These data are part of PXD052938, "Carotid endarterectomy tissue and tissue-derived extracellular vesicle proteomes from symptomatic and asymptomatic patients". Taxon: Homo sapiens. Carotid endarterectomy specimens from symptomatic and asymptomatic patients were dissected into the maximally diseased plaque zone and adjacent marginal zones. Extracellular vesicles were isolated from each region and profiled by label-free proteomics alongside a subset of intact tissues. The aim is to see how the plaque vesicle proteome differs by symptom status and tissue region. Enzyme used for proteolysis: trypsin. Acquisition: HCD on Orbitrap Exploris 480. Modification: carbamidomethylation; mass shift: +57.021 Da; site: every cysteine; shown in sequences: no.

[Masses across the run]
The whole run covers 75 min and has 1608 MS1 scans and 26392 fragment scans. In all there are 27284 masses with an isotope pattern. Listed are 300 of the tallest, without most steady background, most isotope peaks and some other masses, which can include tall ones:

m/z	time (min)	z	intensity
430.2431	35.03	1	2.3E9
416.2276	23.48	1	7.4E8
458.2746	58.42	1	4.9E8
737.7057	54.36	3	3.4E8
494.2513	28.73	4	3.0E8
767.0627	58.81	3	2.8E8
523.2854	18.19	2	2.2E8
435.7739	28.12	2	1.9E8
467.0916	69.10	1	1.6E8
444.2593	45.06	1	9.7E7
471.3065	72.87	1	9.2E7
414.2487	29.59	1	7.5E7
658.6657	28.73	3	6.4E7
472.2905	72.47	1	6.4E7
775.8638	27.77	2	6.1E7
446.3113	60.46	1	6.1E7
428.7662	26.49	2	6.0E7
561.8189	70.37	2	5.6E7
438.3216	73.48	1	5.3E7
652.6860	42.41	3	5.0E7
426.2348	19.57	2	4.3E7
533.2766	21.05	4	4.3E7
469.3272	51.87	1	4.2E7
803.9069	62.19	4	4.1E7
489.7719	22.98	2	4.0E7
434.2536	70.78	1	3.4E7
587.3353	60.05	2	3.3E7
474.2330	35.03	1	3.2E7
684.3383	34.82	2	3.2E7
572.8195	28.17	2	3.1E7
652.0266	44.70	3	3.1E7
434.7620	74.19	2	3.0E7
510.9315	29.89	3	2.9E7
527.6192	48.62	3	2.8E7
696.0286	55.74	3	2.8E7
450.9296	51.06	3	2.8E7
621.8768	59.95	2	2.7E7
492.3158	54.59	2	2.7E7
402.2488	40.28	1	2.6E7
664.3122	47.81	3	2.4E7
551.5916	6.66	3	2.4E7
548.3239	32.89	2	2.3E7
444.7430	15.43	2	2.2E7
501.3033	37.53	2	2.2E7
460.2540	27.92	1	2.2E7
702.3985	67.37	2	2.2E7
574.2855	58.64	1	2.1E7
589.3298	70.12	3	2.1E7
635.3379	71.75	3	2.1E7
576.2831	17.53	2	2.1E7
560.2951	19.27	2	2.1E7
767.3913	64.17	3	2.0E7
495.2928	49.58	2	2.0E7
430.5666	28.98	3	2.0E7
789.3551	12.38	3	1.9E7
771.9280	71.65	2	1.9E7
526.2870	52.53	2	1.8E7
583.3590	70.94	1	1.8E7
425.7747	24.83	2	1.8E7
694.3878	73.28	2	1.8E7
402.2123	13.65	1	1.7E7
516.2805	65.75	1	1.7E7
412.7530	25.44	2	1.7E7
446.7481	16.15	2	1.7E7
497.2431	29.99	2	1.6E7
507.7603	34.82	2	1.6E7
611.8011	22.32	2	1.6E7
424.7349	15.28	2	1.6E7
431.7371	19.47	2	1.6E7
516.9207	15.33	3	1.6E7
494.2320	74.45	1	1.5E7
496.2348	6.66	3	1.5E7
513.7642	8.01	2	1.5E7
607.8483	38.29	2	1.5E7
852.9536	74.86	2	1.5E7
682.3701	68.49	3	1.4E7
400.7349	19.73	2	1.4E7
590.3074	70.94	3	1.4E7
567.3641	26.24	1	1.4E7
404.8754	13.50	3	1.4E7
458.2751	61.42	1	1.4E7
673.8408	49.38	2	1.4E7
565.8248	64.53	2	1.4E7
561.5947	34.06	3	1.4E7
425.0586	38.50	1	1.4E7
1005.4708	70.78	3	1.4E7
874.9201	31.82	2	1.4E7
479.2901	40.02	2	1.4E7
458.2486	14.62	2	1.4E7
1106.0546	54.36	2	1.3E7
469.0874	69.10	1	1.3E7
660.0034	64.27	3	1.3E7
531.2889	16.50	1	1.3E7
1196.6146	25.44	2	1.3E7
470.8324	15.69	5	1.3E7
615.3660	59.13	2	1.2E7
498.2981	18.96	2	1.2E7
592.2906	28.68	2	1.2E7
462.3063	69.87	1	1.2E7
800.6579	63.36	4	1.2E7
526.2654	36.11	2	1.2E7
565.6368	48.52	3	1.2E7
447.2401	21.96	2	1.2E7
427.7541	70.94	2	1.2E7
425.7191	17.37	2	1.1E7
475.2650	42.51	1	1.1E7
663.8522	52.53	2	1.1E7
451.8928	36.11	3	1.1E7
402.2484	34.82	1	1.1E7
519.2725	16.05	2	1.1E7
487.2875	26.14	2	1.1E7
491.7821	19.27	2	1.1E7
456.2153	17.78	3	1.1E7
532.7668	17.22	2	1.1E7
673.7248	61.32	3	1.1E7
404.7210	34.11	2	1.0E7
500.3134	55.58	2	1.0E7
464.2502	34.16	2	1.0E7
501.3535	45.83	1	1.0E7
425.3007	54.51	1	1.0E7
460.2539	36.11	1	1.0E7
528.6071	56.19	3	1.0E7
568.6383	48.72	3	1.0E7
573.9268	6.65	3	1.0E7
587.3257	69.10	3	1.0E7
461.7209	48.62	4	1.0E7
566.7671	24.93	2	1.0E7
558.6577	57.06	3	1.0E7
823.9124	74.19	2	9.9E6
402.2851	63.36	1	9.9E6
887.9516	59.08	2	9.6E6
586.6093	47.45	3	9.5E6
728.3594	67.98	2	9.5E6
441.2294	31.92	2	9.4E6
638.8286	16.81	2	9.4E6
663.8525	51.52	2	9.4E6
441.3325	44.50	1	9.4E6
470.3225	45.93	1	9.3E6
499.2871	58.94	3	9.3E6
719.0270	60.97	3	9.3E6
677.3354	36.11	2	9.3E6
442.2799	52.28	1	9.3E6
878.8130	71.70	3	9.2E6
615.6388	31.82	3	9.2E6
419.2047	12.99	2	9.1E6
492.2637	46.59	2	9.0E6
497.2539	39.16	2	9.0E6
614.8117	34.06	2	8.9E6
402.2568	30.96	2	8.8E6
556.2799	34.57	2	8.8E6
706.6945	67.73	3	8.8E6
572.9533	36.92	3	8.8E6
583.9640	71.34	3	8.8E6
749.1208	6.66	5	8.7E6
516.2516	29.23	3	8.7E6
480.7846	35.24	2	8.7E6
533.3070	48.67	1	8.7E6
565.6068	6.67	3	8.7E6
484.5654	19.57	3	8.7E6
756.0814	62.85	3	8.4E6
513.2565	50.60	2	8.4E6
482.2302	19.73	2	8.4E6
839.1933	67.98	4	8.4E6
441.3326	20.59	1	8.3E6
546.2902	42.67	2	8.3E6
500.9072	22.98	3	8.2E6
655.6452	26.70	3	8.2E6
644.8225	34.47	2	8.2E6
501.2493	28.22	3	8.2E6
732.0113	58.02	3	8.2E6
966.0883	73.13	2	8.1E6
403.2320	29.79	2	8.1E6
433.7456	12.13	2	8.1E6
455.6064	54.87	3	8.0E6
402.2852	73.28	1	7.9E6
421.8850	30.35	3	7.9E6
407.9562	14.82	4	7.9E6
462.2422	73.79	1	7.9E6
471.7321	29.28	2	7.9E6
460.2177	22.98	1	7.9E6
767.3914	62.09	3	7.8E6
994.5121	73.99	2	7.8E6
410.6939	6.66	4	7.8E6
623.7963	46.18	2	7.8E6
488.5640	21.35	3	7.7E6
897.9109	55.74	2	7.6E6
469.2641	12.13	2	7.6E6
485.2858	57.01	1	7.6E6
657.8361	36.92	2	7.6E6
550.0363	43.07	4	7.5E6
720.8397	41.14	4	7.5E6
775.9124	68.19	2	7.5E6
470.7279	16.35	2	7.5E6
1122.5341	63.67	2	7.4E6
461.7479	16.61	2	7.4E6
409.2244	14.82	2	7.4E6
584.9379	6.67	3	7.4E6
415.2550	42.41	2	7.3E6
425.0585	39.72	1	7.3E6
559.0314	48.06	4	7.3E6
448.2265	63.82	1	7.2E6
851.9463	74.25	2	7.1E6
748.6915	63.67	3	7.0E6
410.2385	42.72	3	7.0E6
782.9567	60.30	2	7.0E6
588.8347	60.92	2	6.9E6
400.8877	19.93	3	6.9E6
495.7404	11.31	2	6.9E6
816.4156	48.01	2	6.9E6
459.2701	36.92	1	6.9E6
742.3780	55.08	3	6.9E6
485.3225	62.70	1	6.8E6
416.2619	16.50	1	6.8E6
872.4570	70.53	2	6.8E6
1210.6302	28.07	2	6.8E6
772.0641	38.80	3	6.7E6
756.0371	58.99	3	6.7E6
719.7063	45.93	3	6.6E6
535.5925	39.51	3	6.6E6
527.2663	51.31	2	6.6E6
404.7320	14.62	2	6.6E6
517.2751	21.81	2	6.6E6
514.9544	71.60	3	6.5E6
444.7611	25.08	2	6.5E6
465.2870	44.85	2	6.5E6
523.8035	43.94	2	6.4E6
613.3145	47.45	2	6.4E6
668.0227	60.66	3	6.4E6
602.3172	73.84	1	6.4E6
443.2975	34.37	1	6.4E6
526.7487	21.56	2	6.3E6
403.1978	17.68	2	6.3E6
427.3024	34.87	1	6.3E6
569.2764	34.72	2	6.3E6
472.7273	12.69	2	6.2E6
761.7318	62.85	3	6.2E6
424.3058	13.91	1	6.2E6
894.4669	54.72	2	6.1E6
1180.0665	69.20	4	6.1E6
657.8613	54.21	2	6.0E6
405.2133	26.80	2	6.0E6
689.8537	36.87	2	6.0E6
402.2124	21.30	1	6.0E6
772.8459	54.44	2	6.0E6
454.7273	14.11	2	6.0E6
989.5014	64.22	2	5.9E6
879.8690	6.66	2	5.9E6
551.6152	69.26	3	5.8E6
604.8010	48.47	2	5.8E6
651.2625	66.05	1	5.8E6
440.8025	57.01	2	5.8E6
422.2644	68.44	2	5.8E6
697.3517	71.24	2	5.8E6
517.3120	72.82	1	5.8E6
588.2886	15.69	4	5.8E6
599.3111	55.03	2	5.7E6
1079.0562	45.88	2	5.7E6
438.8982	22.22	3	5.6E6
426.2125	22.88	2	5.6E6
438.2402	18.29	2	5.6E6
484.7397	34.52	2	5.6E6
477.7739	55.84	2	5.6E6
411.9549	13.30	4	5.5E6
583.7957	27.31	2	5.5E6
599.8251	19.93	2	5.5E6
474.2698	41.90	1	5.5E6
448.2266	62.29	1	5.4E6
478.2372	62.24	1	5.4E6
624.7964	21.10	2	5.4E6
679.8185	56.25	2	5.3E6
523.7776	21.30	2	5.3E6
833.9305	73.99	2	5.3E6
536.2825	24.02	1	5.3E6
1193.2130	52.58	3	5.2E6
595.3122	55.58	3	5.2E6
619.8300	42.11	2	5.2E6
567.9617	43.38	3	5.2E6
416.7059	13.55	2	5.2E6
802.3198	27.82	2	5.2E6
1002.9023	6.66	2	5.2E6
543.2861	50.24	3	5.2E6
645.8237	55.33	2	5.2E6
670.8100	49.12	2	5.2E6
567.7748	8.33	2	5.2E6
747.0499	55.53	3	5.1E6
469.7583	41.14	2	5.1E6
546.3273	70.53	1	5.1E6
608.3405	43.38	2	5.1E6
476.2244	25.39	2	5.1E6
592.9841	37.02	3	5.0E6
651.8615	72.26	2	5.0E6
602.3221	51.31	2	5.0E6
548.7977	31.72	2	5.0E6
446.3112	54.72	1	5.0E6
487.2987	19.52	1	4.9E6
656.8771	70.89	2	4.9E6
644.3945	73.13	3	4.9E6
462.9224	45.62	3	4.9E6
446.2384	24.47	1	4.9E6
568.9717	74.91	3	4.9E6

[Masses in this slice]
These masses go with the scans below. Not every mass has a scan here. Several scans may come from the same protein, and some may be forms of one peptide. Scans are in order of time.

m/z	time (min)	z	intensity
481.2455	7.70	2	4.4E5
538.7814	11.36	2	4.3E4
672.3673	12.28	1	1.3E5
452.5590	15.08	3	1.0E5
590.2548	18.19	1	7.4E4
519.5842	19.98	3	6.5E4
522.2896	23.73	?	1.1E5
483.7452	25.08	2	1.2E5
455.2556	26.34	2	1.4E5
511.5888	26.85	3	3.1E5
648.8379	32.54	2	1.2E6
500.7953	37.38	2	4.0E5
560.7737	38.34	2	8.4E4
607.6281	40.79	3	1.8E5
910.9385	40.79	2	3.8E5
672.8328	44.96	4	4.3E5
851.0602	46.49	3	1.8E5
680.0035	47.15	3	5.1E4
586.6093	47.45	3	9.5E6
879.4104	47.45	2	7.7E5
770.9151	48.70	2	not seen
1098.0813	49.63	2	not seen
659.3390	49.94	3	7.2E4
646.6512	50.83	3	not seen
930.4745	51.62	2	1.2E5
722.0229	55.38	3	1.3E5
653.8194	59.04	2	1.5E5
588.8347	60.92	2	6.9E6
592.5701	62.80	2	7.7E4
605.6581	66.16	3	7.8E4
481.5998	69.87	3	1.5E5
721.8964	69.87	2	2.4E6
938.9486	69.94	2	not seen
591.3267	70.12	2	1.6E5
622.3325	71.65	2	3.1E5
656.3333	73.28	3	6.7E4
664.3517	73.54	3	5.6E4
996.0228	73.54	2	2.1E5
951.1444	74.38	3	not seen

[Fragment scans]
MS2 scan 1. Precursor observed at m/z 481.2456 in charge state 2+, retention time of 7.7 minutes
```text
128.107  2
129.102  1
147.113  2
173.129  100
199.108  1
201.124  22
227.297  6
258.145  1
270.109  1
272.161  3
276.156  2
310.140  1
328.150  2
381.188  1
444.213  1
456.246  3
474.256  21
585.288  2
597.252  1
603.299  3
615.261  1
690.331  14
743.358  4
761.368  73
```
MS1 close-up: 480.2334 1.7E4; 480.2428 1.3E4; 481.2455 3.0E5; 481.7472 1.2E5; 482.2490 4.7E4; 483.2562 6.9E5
Fragment ions:
mz,ion
147.113,y_1 +K
276.156,y_2 +E
474.256,y_4 +PT
603.299,y_5 +E
690.331,y_6 +S
761.368,y_7 +A
381.188,y_7^2+
201.124,b_2 +SI
272.161,b_3 +A
585.288,b_6 +SEP
129.102,y_1-H2O
258.145,y_2-H2O
456.246,y_4-H2O
743.358,y_7-H2O
173.129,a_2
199.108,internal PT
310.140,internal EPT-H2O
328.150,internal EPT
Match: SIASEPTEK
Estimated confidence: 99%
From: Integrin alpha-1 (ITGA1, P56199)

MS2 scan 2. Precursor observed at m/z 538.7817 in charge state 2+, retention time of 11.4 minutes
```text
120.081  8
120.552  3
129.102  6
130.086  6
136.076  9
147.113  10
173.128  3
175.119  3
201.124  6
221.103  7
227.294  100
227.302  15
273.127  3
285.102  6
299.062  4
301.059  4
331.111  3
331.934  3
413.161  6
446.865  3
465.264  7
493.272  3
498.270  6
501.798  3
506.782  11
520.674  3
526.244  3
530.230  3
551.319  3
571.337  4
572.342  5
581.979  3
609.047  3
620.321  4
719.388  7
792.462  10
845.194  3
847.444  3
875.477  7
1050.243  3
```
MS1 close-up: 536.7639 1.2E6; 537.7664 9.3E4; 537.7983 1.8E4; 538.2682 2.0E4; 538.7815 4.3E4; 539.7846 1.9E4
Fragment ions:
mz,ion
147.113,y_1 +K
551.319,y_5
792.462,y_7 +QL
465.264,y_8^2+ +H
285.102,b_2 +M[Oxidation]H
413.161,b_3 +Q
526.244,b_4 +L
129.102,y_1-H2O
130.086,y_1-NH3
221.103,b_2-CH4SO
506.782,prec-CH4SO^2+
136.076,imm Y
Match: M[Oxidation]HQLVAAYK
Estimated confidence: 99%
From: Annexin A6 (ANXA6, P08133)

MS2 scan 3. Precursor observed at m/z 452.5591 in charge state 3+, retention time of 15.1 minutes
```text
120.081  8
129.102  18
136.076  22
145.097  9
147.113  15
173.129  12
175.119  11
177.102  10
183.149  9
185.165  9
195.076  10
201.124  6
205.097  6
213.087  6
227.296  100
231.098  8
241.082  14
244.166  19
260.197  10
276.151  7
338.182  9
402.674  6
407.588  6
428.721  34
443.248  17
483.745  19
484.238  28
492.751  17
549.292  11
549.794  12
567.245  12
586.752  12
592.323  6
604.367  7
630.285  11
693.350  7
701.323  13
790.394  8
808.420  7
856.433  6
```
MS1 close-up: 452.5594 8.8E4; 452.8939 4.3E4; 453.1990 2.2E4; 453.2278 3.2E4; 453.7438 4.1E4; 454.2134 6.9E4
Fragment ions:
mz,ion
147.113,y_1 +K
244.166,y_2 +P
856.433,y_7
428.721,y_7^2+
492.751,y_8^2+ +Q
549.292,y_9^2+ +L
129.102,y_1-H2O
592.323,y_5-CH4SO
483.745,y_8-H2O^2+
484.238,y_8-NH3^2+
241.082,b_2-H2O
231.098,a_2
549.794,y_9^2+ iso1
Match: EELQSLM[Oxidation]HQPK
Estimated confidence: 99%
From: Pre-B-cell leukemia transcription factor-interacting protein 1 (PBXIP1, Q96AQ6)

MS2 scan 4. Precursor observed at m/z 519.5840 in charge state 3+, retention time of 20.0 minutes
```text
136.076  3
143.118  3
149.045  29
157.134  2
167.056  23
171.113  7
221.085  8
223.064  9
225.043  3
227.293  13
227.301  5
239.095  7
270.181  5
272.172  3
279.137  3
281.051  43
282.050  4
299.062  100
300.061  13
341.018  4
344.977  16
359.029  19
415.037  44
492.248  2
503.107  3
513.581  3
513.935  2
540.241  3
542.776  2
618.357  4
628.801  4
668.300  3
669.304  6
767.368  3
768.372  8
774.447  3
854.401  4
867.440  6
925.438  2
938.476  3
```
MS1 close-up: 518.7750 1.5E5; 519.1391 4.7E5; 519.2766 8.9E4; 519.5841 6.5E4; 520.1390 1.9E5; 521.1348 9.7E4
Fragment ions:
mz,ion
618.357,y_5
774.447,y_7 +GV
542.776,y_9^2+ +YM[Oxidation]
628.801,y_11^2+ +GD
513.581,prec-H2O^3+
136.076,imm Y
Match: QATGDYM[Oxidation]GVSLRDK
Estimated confidence: 90%
From: Laminin subunit alpha-5 (LAMA5, O15230)

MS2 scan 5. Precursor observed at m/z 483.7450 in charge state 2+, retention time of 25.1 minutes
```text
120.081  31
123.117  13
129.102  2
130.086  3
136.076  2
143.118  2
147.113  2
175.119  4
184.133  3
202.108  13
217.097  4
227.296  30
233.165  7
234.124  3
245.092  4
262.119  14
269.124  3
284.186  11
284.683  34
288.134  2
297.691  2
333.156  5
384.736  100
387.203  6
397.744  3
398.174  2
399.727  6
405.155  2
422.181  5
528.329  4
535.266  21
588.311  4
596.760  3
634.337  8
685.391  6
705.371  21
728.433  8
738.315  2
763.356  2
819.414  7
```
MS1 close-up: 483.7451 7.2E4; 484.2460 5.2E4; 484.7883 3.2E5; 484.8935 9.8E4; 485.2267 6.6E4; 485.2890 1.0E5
Fragment ions:
mz,ion
175.119,y_1 +R
422.181,y_3 +CS
535.266,y_4 +L
634.337,y_5 +V
705.371,y_6 +A
819.414,y_7 +N
262.119,b_2 +FN
333.156,b_3 +A
405.155,y_3-NH3
245.092,b_2-NH3
234.124,a_2
120.081,imm F
Match: FNAVLCSR
Estimated confidence: 98%
From: Annexin A11 (ANXA11, P50995)

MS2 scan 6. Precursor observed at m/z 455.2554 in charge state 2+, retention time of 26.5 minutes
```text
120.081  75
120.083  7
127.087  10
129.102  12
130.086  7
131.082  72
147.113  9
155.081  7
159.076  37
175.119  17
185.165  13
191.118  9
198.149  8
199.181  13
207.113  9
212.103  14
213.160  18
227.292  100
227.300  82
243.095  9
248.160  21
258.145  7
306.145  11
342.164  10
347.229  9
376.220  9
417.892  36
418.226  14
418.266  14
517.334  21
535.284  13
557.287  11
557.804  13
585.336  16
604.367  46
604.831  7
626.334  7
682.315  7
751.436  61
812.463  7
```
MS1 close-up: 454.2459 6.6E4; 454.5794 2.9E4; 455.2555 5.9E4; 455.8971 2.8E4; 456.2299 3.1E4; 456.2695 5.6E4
Fragment ions:
mz,ion
147.113,y_1 +K
248.160,y_2 +T
347.229,y_3 +V
418.266,y_4 +A
517.334,y_5 +V
604.367,y_6 +S
751.436,y_7 +F
376.220,y_7^2+
159.076,b_2 +SA
306.145,b_3 +F
129.102,y_1-H2O
130.086,y_1-NH3
131.082,a_2
258.145,internal SVA
120.081,imm F
Match: SAFSVAVTK
Estimated confidence: 99%
From: Complement C1q tumor necrosis factor-related protein 2 (C1QTNF2, Q9BXJ5)

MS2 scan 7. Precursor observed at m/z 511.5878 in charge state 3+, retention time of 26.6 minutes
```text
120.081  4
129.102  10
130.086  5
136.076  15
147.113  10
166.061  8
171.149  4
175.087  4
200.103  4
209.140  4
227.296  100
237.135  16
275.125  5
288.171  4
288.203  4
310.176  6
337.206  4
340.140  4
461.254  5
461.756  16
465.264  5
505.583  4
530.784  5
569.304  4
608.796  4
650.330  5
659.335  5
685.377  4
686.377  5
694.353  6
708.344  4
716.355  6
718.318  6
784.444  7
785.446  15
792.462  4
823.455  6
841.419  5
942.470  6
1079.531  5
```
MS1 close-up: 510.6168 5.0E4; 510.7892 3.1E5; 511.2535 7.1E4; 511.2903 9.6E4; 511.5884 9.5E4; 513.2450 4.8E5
Against scan 2, the neutral mass is about 456.19 Da heavier. The peaks in common include scan 2's y_1, y_7 and y_8^2+.
Fragment ions:
mz,ion
147.113,y_1 +K
310.176,y_2 +Y
792.462,y_7
465.264,y_8^2+ +H
530.784,y_9^2+ +M
659.335,y_11^2+ +EQ
716.355,y_12^2+ +N
129.102,y_1-H2O
130.086,y_1-NH3
650.330,y_11-H2O^2+
505.583,prec-H2O^3+
136.076,imm Y
Match: TNEQMHQLVAAYK
Estimated confidence: 99%
From: Annexin A6 (ANXA6, P08133)

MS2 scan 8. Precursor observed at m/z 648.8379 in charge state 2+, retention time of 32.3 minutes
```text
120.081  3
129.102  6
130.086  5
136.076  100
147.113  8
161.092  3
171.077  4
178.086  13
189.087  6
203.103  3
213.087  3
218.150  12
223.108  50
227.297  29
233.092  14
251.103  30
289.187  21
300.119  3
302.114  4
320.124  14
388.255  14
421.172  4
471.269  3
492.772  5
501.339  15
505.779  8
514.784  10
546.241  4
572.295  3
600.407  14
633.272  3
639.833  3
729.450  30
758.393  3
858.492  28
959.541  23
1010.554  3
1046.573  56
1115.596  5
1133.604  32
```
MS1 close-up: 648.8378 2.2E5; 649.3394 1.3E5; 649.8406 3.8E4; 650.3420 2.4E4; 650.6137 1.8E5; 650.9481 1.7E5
Fragment ions:
mz,ion
147.113,y_1 +K
218.150,y_2 +A
289.187,y_3 +A
388.255,y_4 +V
501.339,y_5 +L
600.407,y_6 +V
729.450,y_7 +E
858.492,y_8 +E
959.541,y_9 +T
1046.573,y_10 +S
1133.604,y_11 +S
251.103,b_2 +YS
129.102,y_1-H2O
130.086,y_1-NH3
471.269,y_9-H2O^2+
514.784,y_10-H2O^2+
1115.596,y_11-H2O
233.092,b_2-H2O
320.124,b_3-H2O
421.172,b_4-H2O
223.108,a_2
639.833,prec-H2O^2+
161.092,internal ST-CO
171.077,internal ST-H2O
189.087,internal ST
136.076,imm Y
Match: YSSTEEVLVAAK
Estimated confidence: 99%
From: Integrin alpha-1 (ITGA1, P56199)

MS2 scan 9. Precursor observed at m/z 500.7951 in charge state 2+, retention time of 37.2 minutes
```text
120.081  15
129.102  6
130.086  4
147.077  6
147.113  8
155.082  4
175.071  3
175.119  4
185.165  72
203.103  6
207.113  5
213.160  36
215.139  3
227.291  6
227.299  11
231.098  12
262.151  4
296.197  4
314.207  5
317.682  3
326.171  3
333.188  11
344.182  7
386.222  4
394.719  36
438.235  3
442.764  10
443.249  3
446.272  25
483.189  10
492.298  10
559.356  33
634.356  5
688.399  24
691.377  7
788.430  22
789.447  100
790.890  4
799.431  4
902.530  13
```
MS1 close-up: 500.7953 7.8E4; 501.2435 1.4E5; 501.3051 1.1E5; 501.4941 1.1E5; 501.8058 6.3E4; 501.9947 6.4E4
Fragment ions:
mz,ion
147.113,y_1 +K
438.235,y_4 +FGS
634.356,y_6 +PV
317.682,y_6^2+
691.377,y_7 +G
788.430,y_8 +P
394.719,y_8^2+
213.160,b_2 +LV
129.102,y_1-H2O
130.086,y_1-NH3
446.272,b_5-H2O
185.165,a_2
155.082,internal PG
120.081,imm F
Match: LVPGPVFGSK
Estimated confidence: 99%
From: Vesicular integral-membrane protein VIP36 (LMAN2, Q12907)

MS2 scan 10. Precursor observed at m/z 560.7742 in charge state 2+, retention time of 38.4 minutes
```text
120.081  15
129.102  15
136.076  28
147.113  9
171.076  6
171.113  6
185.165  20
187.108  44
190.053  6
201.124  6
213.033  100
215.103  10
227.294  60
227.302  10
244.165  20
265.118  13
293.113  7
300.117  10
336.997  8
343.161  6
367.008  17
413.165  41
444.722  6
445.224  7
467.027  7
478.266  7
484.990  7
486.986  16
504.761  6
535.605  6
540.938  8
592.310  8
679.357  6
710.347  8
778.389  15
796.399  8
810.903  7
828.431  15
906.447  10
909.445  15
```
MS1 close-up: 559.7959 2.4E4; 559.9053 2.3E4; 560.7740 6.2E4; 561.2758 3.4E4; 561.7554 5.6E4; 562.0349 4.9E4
Fragment ions:
mz,ion
147.113,y_1 +K
244.165,y_2 +P
478.266,y_4 +YA
592.310,y_5 +N
778.389,y_6 +W
906.447,y_7 +Q
215.103,b_2 +DV
343.161,b_3 +Q
129.102,y_1-H2O
187.108,a_2
136.076,imm Y
Match: DVQWNYAPK
Estimated confidence: 99%
From: Hephaestin (HEPH, Q9BQS7)

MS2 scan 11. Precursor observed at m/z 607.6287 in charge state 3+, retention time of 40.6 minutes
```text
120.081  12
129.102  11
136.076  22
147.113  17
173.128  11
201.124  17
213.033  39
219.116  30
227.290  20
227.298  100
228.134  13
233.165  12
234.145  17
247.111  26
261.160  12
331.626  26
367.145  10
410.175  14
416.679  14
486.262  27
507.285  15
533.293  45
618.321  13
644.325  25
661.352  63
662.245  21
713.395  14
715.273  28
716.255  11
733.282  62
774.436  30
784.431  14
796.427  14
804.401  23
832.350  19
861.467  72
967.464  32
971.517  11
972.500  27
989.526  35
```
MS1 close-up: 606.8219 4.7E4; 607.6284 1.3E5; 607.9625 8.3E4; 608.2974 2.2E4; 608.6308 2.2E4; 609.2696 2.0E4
Fragment ions:
mz,ion
147.113,y_1 +K
234.145,y_2 +S
533.293,y_5 +GEL
661.352,y_6 +Q
774.436,y_7 +I
861.467,y_8 +S
989.526,y_9 +Q
662.245,b_6
733.282,b_7 +A
832.350,b_8 +V
129.102,y_1-H2O
644.325,y_6-NH3
971.517,y_9-H2O
972.500,y_9-NH3
486.262,y_9-H2O^2+
715.273,b_7-H2O
716.255,b_7-NH3
173.128,internal SI-CO
201.124,internal SI
228.134,internal VQ
Match: QAEM[Oxidation]EGAVQSIQGELSK
Estimated confidence: 99%
From: Caveolae-associated protein 1 (CAVIN1, Q6NZI2)

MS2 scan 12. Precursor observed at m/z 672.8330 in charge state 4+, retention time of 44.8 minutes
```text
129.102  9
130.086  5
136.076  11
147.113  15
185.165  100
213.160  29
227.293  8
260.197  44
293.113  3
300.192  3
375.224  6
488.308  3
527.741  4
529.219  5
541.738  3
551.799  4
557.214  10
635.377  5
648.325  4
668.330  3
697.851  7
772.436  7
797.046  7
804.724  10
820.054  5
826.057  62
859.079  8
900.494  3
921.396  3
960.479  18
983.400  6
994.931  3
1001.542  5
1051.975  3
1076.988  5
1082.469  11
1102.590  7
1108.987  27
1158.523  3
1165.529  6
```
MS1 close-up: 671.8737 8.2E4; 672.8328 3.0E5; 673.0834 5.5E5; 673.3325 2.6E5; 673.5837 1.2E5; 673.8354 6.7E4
Fragment ions:
mz,ion
147.113,y_1 +K
260.197,y_2 +I
375.224,y_3 +D
488.308,y_4 +I
635.377,y_5 +F
772.436,y_6 +H
900.494,y_7 +Q
1001.542,y_8 +T
1102.590,y_9 +T
551.799,y_9^2+
697.851,y_11^2+ +YE
960.479,y_18^2+
797.046,y_22^3+
826.057,y_23^3+ +S
859.079,y_24^3+ +V
213.160,b_2 +LV
300.192,b_3 +S
129.102,y_1-H2O
130.086,y_1-NH3
185.165,a_2
668.330,prec-H2O^4+
293.113,internal YE
136.076,imm Y
Match: LVSGM[Oxidation]QHPGSAGGVYETTQHFIDIK
Estimated confidence: 99%
From: Protein ERGIC-53 (LMAN1, P49257)

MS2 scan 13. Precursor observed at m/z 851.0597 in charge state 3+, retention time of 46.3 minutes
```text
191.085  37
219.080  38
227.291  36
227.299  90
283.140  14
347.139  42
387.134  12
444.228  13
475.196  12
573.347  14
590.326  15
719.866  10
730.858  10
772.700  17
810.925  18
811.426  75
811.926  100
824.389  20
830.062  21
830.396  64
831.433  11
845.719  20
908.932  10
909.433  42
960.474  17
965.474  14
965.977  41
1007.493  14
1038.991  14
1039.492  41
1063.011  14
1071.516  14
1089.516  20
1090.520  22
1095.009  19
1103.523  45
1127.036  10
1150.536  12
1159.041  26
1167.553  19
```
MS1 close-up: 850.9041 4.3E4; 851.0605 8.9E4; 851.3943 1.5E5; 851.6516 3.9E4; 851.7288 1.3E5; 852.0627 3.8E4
Fragment ions:
mz,ion
573.347,y_5
831.433,y_7 +EE
960.474,y_8 +E
1089.516,y_9 +E
908.932,y_15^2+
965.474,y_16^2+ +L
1038.991,y_17^2+ +M[Oxidation]
219.080,b_2 +M[Oxidation]A
347.139,b_3 +Q
475.196,b_4 +Q
1071.516,y_9-H2O
283.140,b_3-CH4SO
191.085,a_2
1090.520,y_9 iso1
Match: M[Oxidation]AQQM[Oxidation]LDLEEQLEEEEAARQK
Estimated confidence: 90%
From: Myosin-11 (MYH11, P35749)

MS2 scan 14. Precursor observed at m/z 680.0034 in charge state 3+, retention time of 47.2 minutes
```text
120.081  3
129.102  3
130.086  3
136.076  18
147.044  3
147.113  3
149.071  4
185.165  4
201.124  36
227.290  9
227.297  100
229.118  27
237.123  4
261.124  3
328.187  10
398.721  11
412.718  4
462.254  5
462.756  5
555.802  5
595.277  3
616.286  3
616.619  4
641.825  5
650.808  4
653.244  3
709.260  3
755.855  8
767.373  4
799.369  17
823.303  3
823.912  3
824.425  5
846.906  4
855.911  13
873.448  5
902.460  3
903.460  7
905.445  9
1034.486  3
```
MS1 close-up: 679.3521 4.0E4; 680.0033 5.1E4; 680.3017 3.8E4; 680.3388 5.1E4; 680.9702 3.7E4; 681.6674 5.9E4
Fragment ions:
mz,ion
147.113,y_1 +K
595.277,y_5
1034.486,y_8 +YLY
755.855,y_12^2+
799.369,y_13^2+ +S
855.911,y_14^2+ +L
905.445,y_15^2+ +V
229.118,b_2 +DL
328.187,b_3 +V
129.102,y_1-H2O
130.086,y_1-NH3
767.373,y_13-CH4SO^2+
823.912,y_14-CH4SO^2+
846.906,y_14-H2O^2+
873.448,y_15-CH4SO^2+
201.124,a_2
136.076,imm Y
Match: DLVLSPNHQYLYAM[Oxidation]TEK
Estimated confidence: 90%
From: Plexin-A1 (PLXNA1, Q9UIW2)

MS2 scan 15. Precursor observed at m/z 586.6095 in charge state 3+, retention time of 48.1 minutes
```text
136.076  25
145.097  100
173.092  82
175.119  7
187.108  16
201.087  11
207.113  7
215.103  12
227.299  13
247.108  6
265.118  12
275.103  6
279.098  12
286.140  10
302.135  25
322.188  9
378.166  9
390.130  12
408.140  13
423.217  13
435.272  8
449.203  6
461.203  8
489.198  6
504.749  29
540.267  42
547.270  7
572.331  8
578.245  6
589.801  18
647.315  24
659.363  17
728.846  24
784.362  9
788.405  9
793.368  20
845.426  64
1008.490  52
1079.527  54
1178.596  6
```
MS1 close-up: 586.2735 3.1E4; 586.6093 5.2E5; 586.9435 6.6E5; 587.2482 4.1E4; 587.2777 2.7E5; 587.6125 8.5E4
Fragment ions:
mz,ion
175.119,y_1 +R
322.188,y_2 +F
435.272,y_3 +L
572.331,y_4 +H
659.363,y_5 +S
788.405,y_6 +E
845.426,y_7 +G
423.217,y_7^2+
1008.490,y_8 +Y
504.749,y_8^2+
1079.527,y_9 +A
540.267,y_9^2+
1178.596,y_10 +V
589.801,y_10^2+
647.315,y_11^2+ +D
728.846,y_12^2+ +Y
793.368,y_13^2+ +E
173.092,b_2 +TA
302.135,b_3 +E
784.362,y_13-H2O^2+
145.097,a_2
187.108,internal DV-CO
201.087,internal AE
215.103,internal DV
279.098,internal YD
286.140,internal DVA
378.166,internal YDV
390.130,internal EYD-H2O
408.140,internal EYD
449.203,internal YDVA
136.076,imm Y
Match: TAEYDVAYGESHLFR
Estimated confidence: 99%
From: Collagen alpha-1(VI) chain (COL6A1, P12109)

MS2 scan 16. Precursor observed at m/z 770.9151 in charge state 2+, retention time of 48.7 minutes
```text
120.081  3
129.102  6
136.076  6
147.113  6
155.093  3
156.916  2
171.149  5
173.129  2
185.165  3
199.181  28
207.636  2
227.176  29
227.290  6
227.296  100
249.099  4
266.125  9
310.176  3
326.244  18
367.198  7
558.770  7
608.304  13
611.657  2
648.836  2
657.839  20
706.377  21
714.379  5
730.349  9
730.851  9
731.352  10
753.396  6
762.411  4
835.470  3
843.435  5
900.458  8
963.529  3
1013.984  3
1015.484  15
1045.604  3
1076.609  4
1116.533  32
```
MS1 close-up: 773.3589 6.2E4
Fragment ions:
mz,ion
147.113,y_1 +K
310.176,y_2 +Y
367.198,y_3 +G
706.377,y_6 +PLE
843.435,y_7 +H
900.458,y_8 +G
1015.484,y_9 +D
1116.533,y_10 +T
558.770,y_10^2+
608.304,y_11^2+ +V
657.839,y_12^2+ +V
714.379,y_13^2+ +I
227.176,b_2 +LI
326.244,b_3 +V
835.470,b_8
1045.604,b_10 +PL
129.102,y_1-H2O
648.836,y_12-H2O^2+
199.181,a_2
762.411,prec-NH3^2+
136.076,imm Y
Match: LIVVTDGHPLEGYK
Estimated confidence: 90%
From: Collagen alpha-1(VI) chain (COL6A1, P12109)

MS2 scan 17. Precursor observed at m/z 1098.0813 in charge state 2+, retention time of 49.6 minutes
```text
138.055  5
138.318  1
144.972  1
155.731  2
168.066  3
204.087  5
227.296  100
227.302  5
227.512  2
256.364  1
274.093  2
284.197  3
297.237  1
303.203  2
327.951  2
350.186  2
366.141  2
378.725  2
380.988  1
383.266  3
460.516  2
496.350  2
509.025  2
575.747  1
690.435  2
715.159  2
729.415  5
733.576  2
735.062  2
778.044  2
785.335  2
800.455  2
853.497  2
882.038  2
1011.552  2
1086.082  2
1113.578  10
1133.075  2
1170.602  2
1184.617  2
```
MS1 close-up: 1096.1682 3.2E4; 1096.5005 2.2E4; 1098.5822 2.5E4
Fragment ions:
mz,ion
303.203,y_3 +GVK
729.415,y_7
800.455,y_8 +A
1113.578,y_11 +PSE
1184.617,y_12 +A
284.197,b_3 +LVA
383.266,b_4 +V
496.350,b_5 +I
1011.552,b_10
Match: LVAVINSAQDAPSEAPTEVGVK
Estimated confidence: 90%
From: Contactin-1 (CNTN1, Q12860)

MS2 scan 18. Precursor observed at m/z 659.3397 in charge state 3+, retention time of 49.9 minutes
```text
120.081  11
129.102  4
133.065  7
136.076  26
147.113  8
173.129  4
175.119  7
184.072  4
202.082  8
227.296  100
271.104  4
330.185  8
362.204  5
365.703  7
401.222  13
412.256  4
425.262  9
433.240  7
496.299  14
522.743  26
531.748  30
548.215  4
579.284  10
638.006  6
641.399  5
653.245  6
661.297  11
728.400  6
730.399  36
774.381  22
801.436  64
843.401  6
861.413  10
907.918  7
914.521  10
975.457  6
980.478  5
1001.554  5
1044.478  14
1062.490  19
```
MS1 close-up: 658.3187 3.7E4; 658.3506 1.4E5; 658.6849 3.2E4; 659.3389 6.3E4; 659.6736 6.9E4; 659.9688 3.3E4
Fragment ions:
mz,ion
175.119,y_1 +R
425.262,y_3 +HI
496.299,y_4 +A
330.185,y_5^2+ +Y
730.399,y_6 +A
365.703,y_6^2+
801.436,y_7 +A
401.222,y_7^2+
914.521,y_8 +L
1001.554,y_9 +S
548.215,b_4
661.297,b_5 +L
774.381,b_6 +L
861.413,b_7 +S
975.457,b_8 +N
1062.490,b_9 +S
531.748,b_9^2+
843.401,b_7-H2O
1044.478,b_9-H2O
522.743,b_9-H2O^2+
579.284,b_10-H2O^2+
638.006,prec-CH4SO^3+
184.072,internal SN-H2O
202.082,internal SN
136.076,imm Y
Match: RDM[Oxidation]ELLSNSLAAYAHIR
Estimated confidence: 99%
From: Protein eva-1 homolog B (EVA1B, Q9NVM1)

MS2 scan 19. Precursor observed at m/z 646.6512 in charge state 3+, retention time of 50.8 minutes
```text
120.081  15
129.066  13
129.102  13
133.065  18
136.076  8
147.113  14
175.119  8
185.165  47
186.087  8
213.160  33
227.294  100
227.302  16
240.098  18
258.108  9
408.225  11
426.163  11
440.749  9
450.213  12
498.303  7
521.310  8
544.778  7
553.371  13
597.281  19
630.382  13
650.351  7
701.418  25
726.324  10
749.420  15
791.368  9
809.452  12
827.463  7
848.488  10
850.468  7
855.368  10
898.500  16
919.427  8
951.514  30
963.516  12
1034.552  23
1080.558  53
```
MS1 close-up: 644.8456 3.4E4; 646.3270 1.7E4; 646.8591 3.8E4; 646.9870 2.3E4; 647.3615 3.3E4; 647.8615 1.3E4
Fragment ions:
mz,ion
175.119,y_1 +R
450.213,y_4 +GAM[Oxidation]
597.281,y_5 +F
726.324,y_6 +E
855.368,y_7 +E
498.303,b_4
827.463,b_7 +LDT
898.500,b_8 +A
791.368,y_7-CH4SO
919.427,y_8-CH4SO
809.452,b_7-H2O
440.749,b_8-H2O^2+
120.081,imm F
Match: RLDILDTAGQEEFGAM[Oxidation]R
Estimated confidence: 99%
From: Ras-related protein R-Ras (RRAS, P10301) (or a close relative)

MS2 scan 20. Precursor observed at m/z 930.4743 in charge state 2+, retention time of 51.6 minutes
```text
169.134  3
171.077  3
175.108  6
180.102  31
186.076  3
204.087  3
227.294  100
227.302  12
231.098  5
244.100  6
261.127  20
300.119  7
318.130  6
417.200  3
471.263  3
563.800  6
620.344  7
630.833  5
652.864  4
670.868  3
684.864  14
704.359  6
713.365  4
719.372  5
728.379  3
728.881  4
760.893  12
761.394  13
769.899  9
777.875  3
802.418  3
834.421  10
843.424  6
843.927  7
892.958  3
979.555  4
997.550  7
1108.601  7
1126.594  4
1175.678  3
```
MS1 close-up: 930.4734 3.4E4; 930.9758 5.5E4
Fragment ions:
mz,ion
175.108,y_2 +VG
261.127,b_2 +LM[Oxidation]
471.263,b_4 +PL
997.550,b_8
1126.594,b_9 +E
563.800,b_9^2+
620.344,b_10^2+ +L
684.864,b_11^2+ +E
728.379,b_12^2+ +S
843.424,b_14^2+ +TE
892.958,b_15^2+ +V
1175.678,b_10-CH4SO
719.372,b_12-H2O^2+
769.899,b_13-H2O^2+
834.421,b_14-H2O^2+
300.119,internal EST-H2O
318.130,internal EST
417.200,internal STEV
728.881,b_12^2+ iso1
843.927,b_14^2+ iso1
Match: LM[Oxidation]PLLRQEELESTEVG
Estimated confidence: 99%
From: EH domain-containing protein 2 (EHD2, Q9NZN4)

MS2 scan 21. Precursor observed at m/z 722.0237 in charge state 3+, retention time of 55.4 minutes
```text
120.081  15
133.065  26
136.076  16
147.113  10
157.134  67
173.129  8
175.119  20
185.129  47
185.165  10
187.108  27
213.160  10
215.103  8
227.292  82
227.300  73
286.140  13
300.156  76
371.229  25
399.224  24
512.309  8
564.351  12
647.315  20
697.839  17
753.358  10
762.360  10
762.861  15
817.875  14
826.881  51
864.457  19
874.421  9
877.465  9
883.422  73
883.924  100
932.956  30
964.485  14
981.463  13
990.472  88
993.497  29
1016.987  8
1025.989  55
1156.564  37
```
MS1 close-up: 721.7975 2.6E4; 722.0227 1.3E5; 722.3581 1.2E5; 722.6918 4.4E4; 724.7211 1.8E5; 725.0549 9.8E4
Fragment ions:
mz,ion
175.119,y_1 +R
564.351,y_4 +YII
864.457,y_7 +NGE
993.497,y_8 +E
1156.564,y_9 +Y
647.315,y_10^2+ +H
697.839,y_11^2+ +T
762.360,y_12^2+ +E
826.881,y_13^2+ +E
883.422,y_14^2+ +L
932.956,y_15^2+ +V
990.472,y_16^2+ +D
1025.989,y_17^2+ +A
185.129,b_2 +LA
300.156,b_3 +D
399.224,b_4 +V
512.309,b_5 +L
753.358,y_12-H2O^2+
817.875,y_13-H2O^2+
874.421,y_14-H2O^2+
981.463,y_16-H2O^2+
1016.987,y_17-H2O^2+
157.134,a_2
371.229,a_4
185.165,internal VL-CO
187.108,internal DV-CO
213.160,internal VL
215.103,internal DV
286.140,internal ADV
136.076,imm Y
762.861,y_12^2+ iso1
883.924,y_14^2+ iso1
Match: LADVLEETHYENGEYIIR
Estimated confidence: 99%
From: cGMP-dependent protein kinase 1 (PRKG1, Q13976)

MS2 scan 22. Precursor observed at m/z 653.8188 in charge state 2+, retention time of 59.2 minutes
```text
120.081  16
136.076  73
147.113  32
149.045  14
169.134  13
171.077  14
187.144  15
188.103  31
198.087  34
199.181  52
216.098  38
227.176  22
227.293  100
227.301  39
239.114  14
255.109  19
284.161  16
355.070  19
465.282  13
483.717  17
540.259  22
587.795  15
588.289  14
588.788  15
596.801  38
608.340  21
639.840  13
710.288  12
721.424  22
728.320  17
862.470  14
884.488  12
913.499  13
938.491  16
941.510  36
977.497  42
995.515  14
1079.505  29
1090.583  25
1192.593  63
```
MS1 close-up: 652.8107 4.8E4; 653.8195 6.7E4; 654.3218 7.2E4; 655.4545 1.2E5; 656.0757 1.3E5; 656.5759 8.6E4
Fragment ions:
mz,ion
147.113,y_1 +K
608.340,y_5
721.424,y_6 +I
884.488,y_7 +Y
941.510,y_8 +G
587.795,y_10-NH3^2+
120.081,imm F
136.076,imm Y
Match: DSYGYIFLSNK
Estimated confidence: 99%
From: Hephaestin (HEPH, Q9BQS7)

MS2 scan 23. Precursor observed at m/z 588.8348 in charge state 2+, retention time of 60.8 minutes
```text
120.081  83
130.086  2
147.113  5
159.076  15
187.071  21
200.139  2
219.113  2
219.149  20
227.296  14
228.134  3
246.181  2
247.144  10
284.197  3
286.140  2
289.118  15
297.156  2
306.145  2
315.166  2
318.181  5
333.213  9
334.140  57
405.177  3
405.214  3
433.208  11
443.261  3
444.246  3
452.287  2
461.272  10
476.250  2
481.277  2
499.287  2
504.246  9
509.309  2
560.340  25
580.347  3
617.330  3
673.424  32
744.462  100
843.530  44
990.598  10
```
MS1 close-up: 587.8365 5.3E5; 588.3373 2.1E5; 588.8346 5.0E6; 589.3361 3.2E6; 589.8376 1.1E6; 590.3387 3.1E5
Fragment ions:
mz,ion
147.113,y_1 +K
246.181,y_2 +V
333.213,y_3 +S
461.272,y_4 +Q
560.340,y_5 +V
673.424,y_6 +I
744.462,y_7 +A
843.530,y_8 +V
990.598,y_9 +F
187.071,b_2 +DA
334.140,b_3 +F
433.208,b_4 +V
504.246,b_5 +A
617.330,b_6 +I
130.086,y_1-NH3
443.261,y_4-H2O
444.246,y_4-NH3
159.076,a_2
306.145,a_3
405.214,a_4
476.250,a_5
200.139,internal VQ-CO
219.113,internal AF
219.149,internal FV-CO
228.134,internal VQ
247.144,internal FV
284.197,internal VAI
297.156,internal VQS-H2O
315.166,internal VQS
318.181,internal AFV
120.081,imm F
Match: DAFVAIVQSVK
Estimated confidence: 99%
From: Annexin A6 (ANXA6, P08133)

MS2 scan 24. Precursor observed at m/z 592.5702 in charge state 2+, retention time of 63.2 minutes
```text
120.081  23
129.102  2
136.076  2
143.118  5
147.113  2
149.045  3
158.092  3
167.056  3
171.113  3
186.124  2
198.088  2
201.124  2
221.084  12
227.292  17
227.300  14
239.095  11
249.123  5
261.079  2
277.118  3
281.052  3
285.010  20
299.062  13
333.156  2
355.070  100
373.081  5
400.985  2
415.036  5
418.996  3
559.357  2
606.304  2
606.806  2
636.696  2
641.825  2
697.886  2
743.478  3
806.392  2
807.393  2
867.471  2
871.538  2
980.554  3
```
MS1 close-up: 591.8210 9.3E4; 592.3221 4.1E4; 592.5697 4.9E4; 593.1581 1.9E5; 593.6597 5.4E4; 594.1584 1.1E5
Fragment ions: none made
Match: not identified

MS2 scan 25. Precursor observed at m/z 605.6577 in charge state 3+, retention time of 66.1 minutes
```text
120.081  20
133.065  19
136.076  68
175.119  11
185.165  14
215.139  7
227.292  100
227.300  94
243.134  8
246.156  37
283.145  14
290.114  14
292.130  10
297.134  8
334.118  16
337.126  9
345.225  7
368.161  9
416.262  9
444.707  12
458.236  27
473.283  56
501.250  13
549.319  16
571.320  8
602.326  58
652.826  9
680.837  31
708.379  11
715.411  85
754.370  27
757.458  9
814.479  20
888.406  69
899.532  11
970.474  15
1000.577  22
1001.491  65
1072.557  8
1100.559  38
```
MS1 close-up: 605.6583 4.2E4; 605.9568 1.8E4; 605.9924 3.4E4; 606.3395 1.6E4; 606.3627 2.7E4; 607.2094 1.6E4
Fragment ions:
mz,ion
175.119,y_1 +R
345.225,y_3 +GL
416.262,y_4 +A
473.283,y_5 +G
602.326,y_6 +E
715.411,y_7 +L
814.479,y_8 +V
888.406,b_8
444.707,b_8^2+
1001.491,b_9 +L
501.250,b_9^2+
1100.559,b_10 +V
215.139,internal LE-CO
243.134,internal LE
Match: DTRLSAEDLVLEGAGLR
Estimated confidence: 99%
From: Laminin subunit gamma-1 (LAMC1, P11047)
Likely co-fragmented peptide: GSYFGYAVDFHIPDAR (3+), giving y_2 246.156, y_4 458.236, y_5 571.320, y_6 708.379, y_8 970.474

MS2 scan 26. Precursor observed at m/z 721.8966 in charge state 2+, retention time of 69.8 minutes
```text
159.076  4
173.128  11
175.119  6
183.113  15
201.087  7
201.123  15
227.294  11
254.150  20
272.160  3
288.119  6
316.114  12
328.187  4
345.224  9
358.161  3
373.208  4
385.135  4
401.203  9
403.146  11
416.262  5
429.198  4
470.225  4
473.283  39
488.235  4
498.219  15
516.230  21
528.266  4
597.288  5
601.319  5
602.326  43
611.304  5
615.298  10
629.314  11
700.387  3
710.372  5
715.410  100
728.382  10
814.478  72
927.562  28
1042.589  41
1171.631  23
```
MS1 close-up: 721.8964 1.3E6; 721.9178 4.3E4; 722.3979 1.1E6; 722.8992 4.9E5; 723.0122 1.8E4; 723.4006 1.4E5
Against scan 25, this peptide measures about 372.17 Da lighter. Recurring here: scan 25's y_1, y_3, y_4, y_5, y_6, y_7 and y_8. Moved by the same mass: that scan's b_8 to 516.230 (b_5 here), b_9 to 629.314 (b_6 here), b_10 to 728.382 (b_7 here).
Fragment ions:
mz,ion
175.119,y_1 +R
345.224,y_3 +GL
416.262,y_4 +A
473.283,y_5 +G
602.326,y_6 +E
715.410,y_7 +L
814.478,y_8 +V
927.562,y_9 +L
1042.589,y_10 +D
1171.631,y_11 +E
201.123,b_2 +LS
272.160,b_3 +A
401.203,b_4 +E
516.230,b_5 +D
629.314,b_6 +L
728.382,b_7 +V
183.113,b_2-H2O
254.150,b_3-H2O
498.219,b_5-H2O
611.304,b_6-H2O
710.372,b_7-H2O
173.128,a_2
373.208,a_4
488.235,a_5
601.319,a_6
700.387,a_7
159.076,internal SA
201.087,internal AE
288.119,internal SAE
316.114,internal AED
328.187,internal DLV
358.161,internal EDL
403.146,internal SAED
429.198,internal AEDL
Match: LSAEDLVLEGAGLR
Estimated confidence: 99%
From: Laminin subunit gamma-1 (LAMC1, P11047)

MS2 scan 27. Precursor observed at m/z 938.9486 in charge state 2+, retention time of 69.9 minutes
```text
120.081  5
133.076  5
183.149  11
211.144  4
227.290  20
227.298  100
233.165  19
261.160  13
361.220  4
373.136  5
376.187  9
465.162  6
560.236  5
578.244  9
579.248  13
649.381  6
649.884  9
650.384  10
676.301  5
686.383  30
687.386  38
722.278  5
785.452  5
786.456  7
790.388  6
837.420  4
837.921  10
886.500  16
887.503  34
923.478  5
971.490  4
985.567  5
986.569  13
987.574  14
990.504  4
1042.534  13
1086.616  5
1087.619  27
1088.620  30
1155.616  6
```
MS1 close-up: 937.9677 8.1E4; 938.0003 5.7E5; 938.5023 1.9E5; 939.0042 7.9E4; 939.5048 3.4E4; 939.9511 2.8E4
Fragment ions:
mz,ion
1042.534,y_9
1155.616,y_10 +L
373.136,b_4
722.278,b_6 +YW
Match: ADGEYWLGLQNM[Oxidation]HLLT
Estimated confidence: 60%
Other contenders: something else, 40%
From: Microfibril-associated glycoprotein 4 (MFAP4, P55083), if the peptide is right

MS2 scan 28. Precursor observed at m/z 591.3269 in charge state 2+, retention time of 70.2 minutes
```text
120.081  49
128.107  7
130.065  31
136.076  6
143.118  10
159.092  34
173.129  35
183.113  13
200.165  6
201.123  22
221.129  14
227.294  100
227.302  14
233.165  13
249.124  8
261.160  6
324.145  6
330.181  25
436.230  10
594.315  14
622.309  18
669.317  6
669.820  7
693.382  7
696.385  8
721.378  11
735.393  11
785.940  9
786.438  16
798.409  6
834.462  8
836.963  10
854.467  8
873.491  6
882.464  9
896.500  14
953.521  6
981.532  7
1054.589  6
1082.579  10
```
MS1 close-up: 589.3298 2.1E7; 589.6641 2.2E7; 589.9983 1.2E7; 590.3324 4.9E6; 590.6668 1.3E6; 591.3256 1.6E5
Fragment ions:
mz,ion
882.464,y_7
981.532,y_8 +V
1082.579,y_9 +T
201.123,b_2 +VT
183.113,b_2-H2O
173.129,a_2
120.081,imm F
159.092,imm W
Match: VTVGGFIFWR
Estimated confidence: 70%
Other contenders: something else, 30%
From: Receptor-type tyrosine-protein phosphatase eta (PTPRJ, Q12913), if the peptide is right

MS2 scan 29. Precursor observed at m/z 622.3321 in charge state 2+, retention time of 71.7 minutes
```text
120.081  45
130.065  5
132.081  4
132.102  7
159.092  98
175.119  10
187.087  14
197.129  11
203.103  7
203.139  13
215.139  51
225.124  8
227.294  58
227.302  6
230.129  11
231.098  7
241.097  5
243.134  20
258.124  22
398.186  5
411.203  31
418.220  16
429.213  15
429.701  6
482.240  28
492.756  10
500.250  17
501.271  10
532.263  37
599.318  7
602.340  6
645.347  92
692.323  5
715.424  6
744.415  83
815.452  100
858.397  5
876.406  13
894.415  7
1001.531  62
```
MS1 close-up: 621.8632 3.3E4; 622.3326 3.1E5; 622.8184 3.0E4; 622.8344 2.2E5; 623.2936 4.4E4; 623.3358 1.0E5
Fragment ions:
mz,ion
175.119,y_1 +R
418.220,y_3 +GW
532.263,y_4 +N
645.347,y_5 +L
744.415,y_6 +V
815.452,y_7 +A
1001.531,y_8 +W
501.271,y_8^2+
243.134,b_2 +EL
429.213,b_3 +W
500.250,b_4 +A
599.318,b_5 +V
492.756,y_8-NH3^2+
225.124,b_2-H2O
411.203,b_3-H2O
482.240,b_4-H2O
215.139,a_2
230.129,internal WA-CO
258.124,internal WA
159.092,imm W
Match: ELWAVLNGWR
Estimated confidence: 99%
From: Sorcin (SRI, P30626)

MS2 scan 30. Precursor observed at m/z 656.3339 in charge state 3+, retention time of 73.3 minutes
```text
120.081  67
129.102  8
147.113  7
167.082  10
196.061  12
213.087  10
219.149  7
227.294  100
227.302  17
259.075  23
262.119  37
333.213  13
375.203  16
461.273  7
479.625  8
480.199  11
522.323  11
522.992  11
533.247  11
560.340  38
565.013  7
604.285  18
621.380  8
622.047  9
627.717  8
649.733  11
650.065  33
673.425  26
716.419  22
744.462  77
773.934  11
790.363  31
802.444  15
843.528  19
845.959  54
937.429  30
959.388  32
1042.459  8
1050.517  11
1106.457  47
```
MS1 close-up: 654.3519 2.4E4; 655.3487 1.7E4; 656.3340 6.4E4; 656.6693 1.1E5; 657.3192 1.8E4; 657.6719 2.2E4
Against scan 23, this peptide measures about 790.32 Da heavier. Shared peaks include scan 23's y_1, y_3, y_4, y_5, y_6, y_7 and y_8.
Fragment ions:
mz,ion
147.113,y_1 +K
333.213,y_3 +SV
461.273,y_4 +Q
560.340,y_5 +V
673.425,y_6 +I
744.462,y_7 +A
843.528,y_8 +V
716.419,y_13^2+
773.934,y_14^2+ +D
802.444,y_15^2+ +G
845.959,y_16^2+ +S
129.102,y_1-H2O
213.087,b_2-CH4SO
259.075,b_2-H2O
959.388,b_9-H2O
480.199,b_9-H2O^2+
1106.457,b_10-H2O
120.081,imm F
Match: EM[Oxidation]SGDVRDAFVAIVQSVK
Estimated confidence: 99%
From: Annexin A6 (ANXA6, P08133)

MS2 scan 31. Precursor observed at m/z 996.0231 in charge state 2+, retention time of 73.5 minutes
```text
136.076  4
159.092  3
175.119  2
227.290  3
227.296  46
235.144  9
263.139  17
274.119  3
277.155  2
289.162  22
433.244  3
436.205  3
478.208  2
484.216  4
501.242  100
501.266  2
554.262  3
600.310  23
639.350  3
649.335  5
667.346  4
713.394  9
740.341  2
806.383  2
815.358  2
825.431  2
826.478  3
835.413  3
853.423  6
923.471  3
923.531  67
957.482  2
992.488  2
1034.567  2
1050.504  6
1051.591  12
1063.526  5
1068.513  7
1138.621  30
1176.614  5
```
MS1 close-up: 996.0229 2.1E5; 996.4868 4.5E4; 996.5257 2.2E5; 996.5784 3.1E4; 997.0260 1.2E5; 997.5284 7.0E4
Fragment ions:
mz,ion
175.119,y_1 +R
289.162,y_2 +N
501.242,y_4 +PD
600.310,y_5 +V
713.394,y_6 +L
826.478,y_7 +L
923.531,y_8 +P
1051.591,y_9 +Q
1138.621,y_10 +S
263.139,b_2 +VY
433.244,b_4 +IG
667.346,b_6 +SF
853.423,b_7 +W
1068.513,b_9 +SQ
484.216,y_4-NH3
1034.567,y_9-NH3
649.335,b_6-H2O
835.413,b_7-H2O
1050.504,b_9-H2O
235.144,a_2
639.350,a_6
825.431,a_7
274.119,internal WS
277.155,internal YI
478.208,internal GSFW
136.076,imm Y
159.092,imm W
Match: VYIGSFWSQPLLVPDNR
Estimated confidence: 99%
From: EH domain-containing protein 2 (EHD2, Q9NZN4)

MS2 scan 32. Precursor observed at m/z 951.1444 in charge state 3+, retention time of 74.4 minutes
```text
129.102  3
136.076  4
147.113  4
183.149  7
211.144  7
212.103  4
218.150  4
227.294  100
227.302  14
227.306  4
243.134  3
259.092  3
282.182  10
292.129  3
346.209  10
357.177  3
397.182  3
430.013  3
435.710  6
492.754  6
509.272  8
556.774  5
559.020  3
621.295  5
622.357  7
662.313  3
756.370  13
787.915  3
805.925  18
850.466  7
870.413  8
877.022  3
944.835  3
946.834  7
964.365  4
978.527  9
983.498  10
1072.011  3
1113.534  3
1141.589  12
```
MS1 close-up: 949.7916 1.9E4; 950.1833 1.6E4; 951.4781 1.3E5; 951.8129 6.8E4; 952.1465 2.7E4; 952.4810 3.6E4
Fragment ions:
mz,ion
147.113,y_1 +K
218.150,y_2 +A
346.209,y_3 +Q
509.272,y_4 +Y
622.357,y_5 +L
850.466,y_7 +DI
978.527,y_8 +Q
1141.589,y_9 +Y
805.925,y_14^2+
212.103,b_2 +NP
397.182,b_4 +NA
756.370,b_7 +M[Oxidation]LV
870.413,b_8 +N
983.498,b_9 +L
129.102,y_1-H2O
282.182,internal PLA
357.177,internal NLE
136.076,imm Y
Match: NPNAM[Oxidation]LVNLEEPLASTYQDILYQAK
Estimated confidence: 99%
From: Ras GTPase-activating-like protein IQGAP1 (IQGAP1, P46940)

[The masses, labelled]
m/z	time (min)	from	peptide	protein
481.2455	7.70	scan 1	SIASEPTEK	ITGA1
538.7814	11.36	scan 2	M[Oxidation]HQLVAAYK	ANXA6
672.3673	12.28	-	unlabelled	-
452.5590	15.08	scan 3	EELQSLM[Oxidation]HQPK	PBXIP1
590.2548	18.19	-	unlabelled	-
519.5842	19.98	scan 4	QATGDYM[Oxidation]GVSLRDK	LAMA5
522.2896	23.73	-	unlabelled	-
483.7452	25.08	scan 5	FNAVLCSR	ANXA11
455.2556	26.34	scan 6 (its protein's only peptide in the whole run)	SAFSVAVTK	C1QTNF2 (rests on one peptide)
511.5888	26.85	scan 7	TNEQMHQLVAAYK	ANXA6
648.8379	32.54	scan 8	YSSTEEVLVAAK	ITGA1
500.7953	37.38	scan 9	LVPGPVFGSK	LMAN2
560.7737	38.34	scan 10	DVQWNYAPK	HEPH
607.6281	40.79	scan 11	QAEM[Oxidation]EGAVQSIQGELSK	CAVIN1
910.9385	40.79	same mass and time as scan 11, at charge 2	QAEM[Oxidation]EGAVQSIQGELSK	CAVIN1
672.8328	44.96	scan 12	LVSGM[Oxidation]QHPGSAGGVYETTQHFIDIK	LMAN1
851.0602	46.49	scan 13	M[Oxidation]AQQM[Oxidation]LDLEEQLEEEEAARQK	MYH11
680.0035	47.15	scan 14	DLVLSPNHQYLYAM[Oxidation]TEK	PLXNA1
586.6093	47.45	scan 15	TAEYDVAYGESHLFR	COL6A1
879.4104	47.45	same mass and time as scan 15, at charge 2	TAEYDVAYGESHLFR	COL6A1
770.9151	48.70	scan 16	LIVVTDGHPLEGYK	COL6A1
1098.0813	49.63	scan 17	LVAVINSAQDAPSEAPTEVGVK	CNTN1
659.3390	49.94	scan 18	RDM[Oxidation]ELLSNSLAAYAHIR	EVA1B
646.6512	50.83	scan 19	RLDILDTAGQEEFGAM[Oxidation]R	RRAS (or a close relative)
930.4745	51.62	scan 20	LM[Oxidation]PLLRQEELESTEVG	EHD2
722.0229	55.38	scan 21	LADVLEETHYENGEYIIR	PRKG1
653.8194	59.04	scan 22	DSYGYIFLSNK	HEPH
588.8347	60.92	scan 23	DAFVAIVQSVK	ANXA6
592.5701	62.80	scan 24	unlabelled	-
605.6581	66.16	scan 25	DTRLSAEDLVLEGAGLR	LAMC1
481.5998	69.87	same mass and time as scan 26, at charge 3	LSAEDLVLEGAGLR	LAMC1
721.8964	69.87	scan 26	LSAEDLVLEGAGLR	LAMC1
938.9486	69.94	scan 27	ADGEYWLGLQNM[Oxidation]HLLT (uncertain)	MFAP4, if the peptide is right
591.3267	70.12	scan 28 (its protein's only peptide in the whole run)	VTVGGFIFWR (uncertain)	PTPRJ, if the peptide is right (rests on one peptide)
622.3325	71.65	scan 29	ELWAVLNGWR	SRI
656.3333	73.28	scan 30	EM[Oxidation]SGDVRDAFVAIVQSVK	ANXA6
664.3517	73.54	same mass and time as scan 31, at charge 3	VYIGSFWSQPLLVPDNR	EHD2
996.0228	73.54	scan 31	VYIGSFWSQPLLVPDNR	EHD2
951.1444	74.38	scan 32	NPNAM[Oxidation]LVNLEEPLASTYQDILYQAK	IQGAP1

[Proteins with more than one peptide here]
- Scans 1 and 8: 2 peptides of Integrin alpha-1 (ITGA1, P56199). These scans cover residues 227-238 and 329-337 of its 1179 residues.
- Scans 2, 7, 23 and 30: 4 peptides of Annexin A6 (ANXA6, P08133). These scans cover residues 123-135 and 581-598 of its 673 residues.
- Scans 10 and 22: 2 peptides of Hephaestin (HEPH, Q9BQS7). These scans cover residues 34-42 and 763-773 of its 1158 residues.
- Scans 15 and 16: 2 peptides of Collagen alpha-1(VI) chain (COL6A1, P12109). These scans cover residues 153-166 and 991-1005 of its 1028 residues.
- Scans 20 and 31: 2 peptides of EH domain-containing protein 2 (EHD2, Q9NZN4). These scans cover residues 252-268 and 393-408 of its 543 residues.
- Scans 25 and 26: 2 peptides of Laminin subunit gamma-1 (LAMC1, P11047). These scans cover residues 587-603 of its 1609 residues.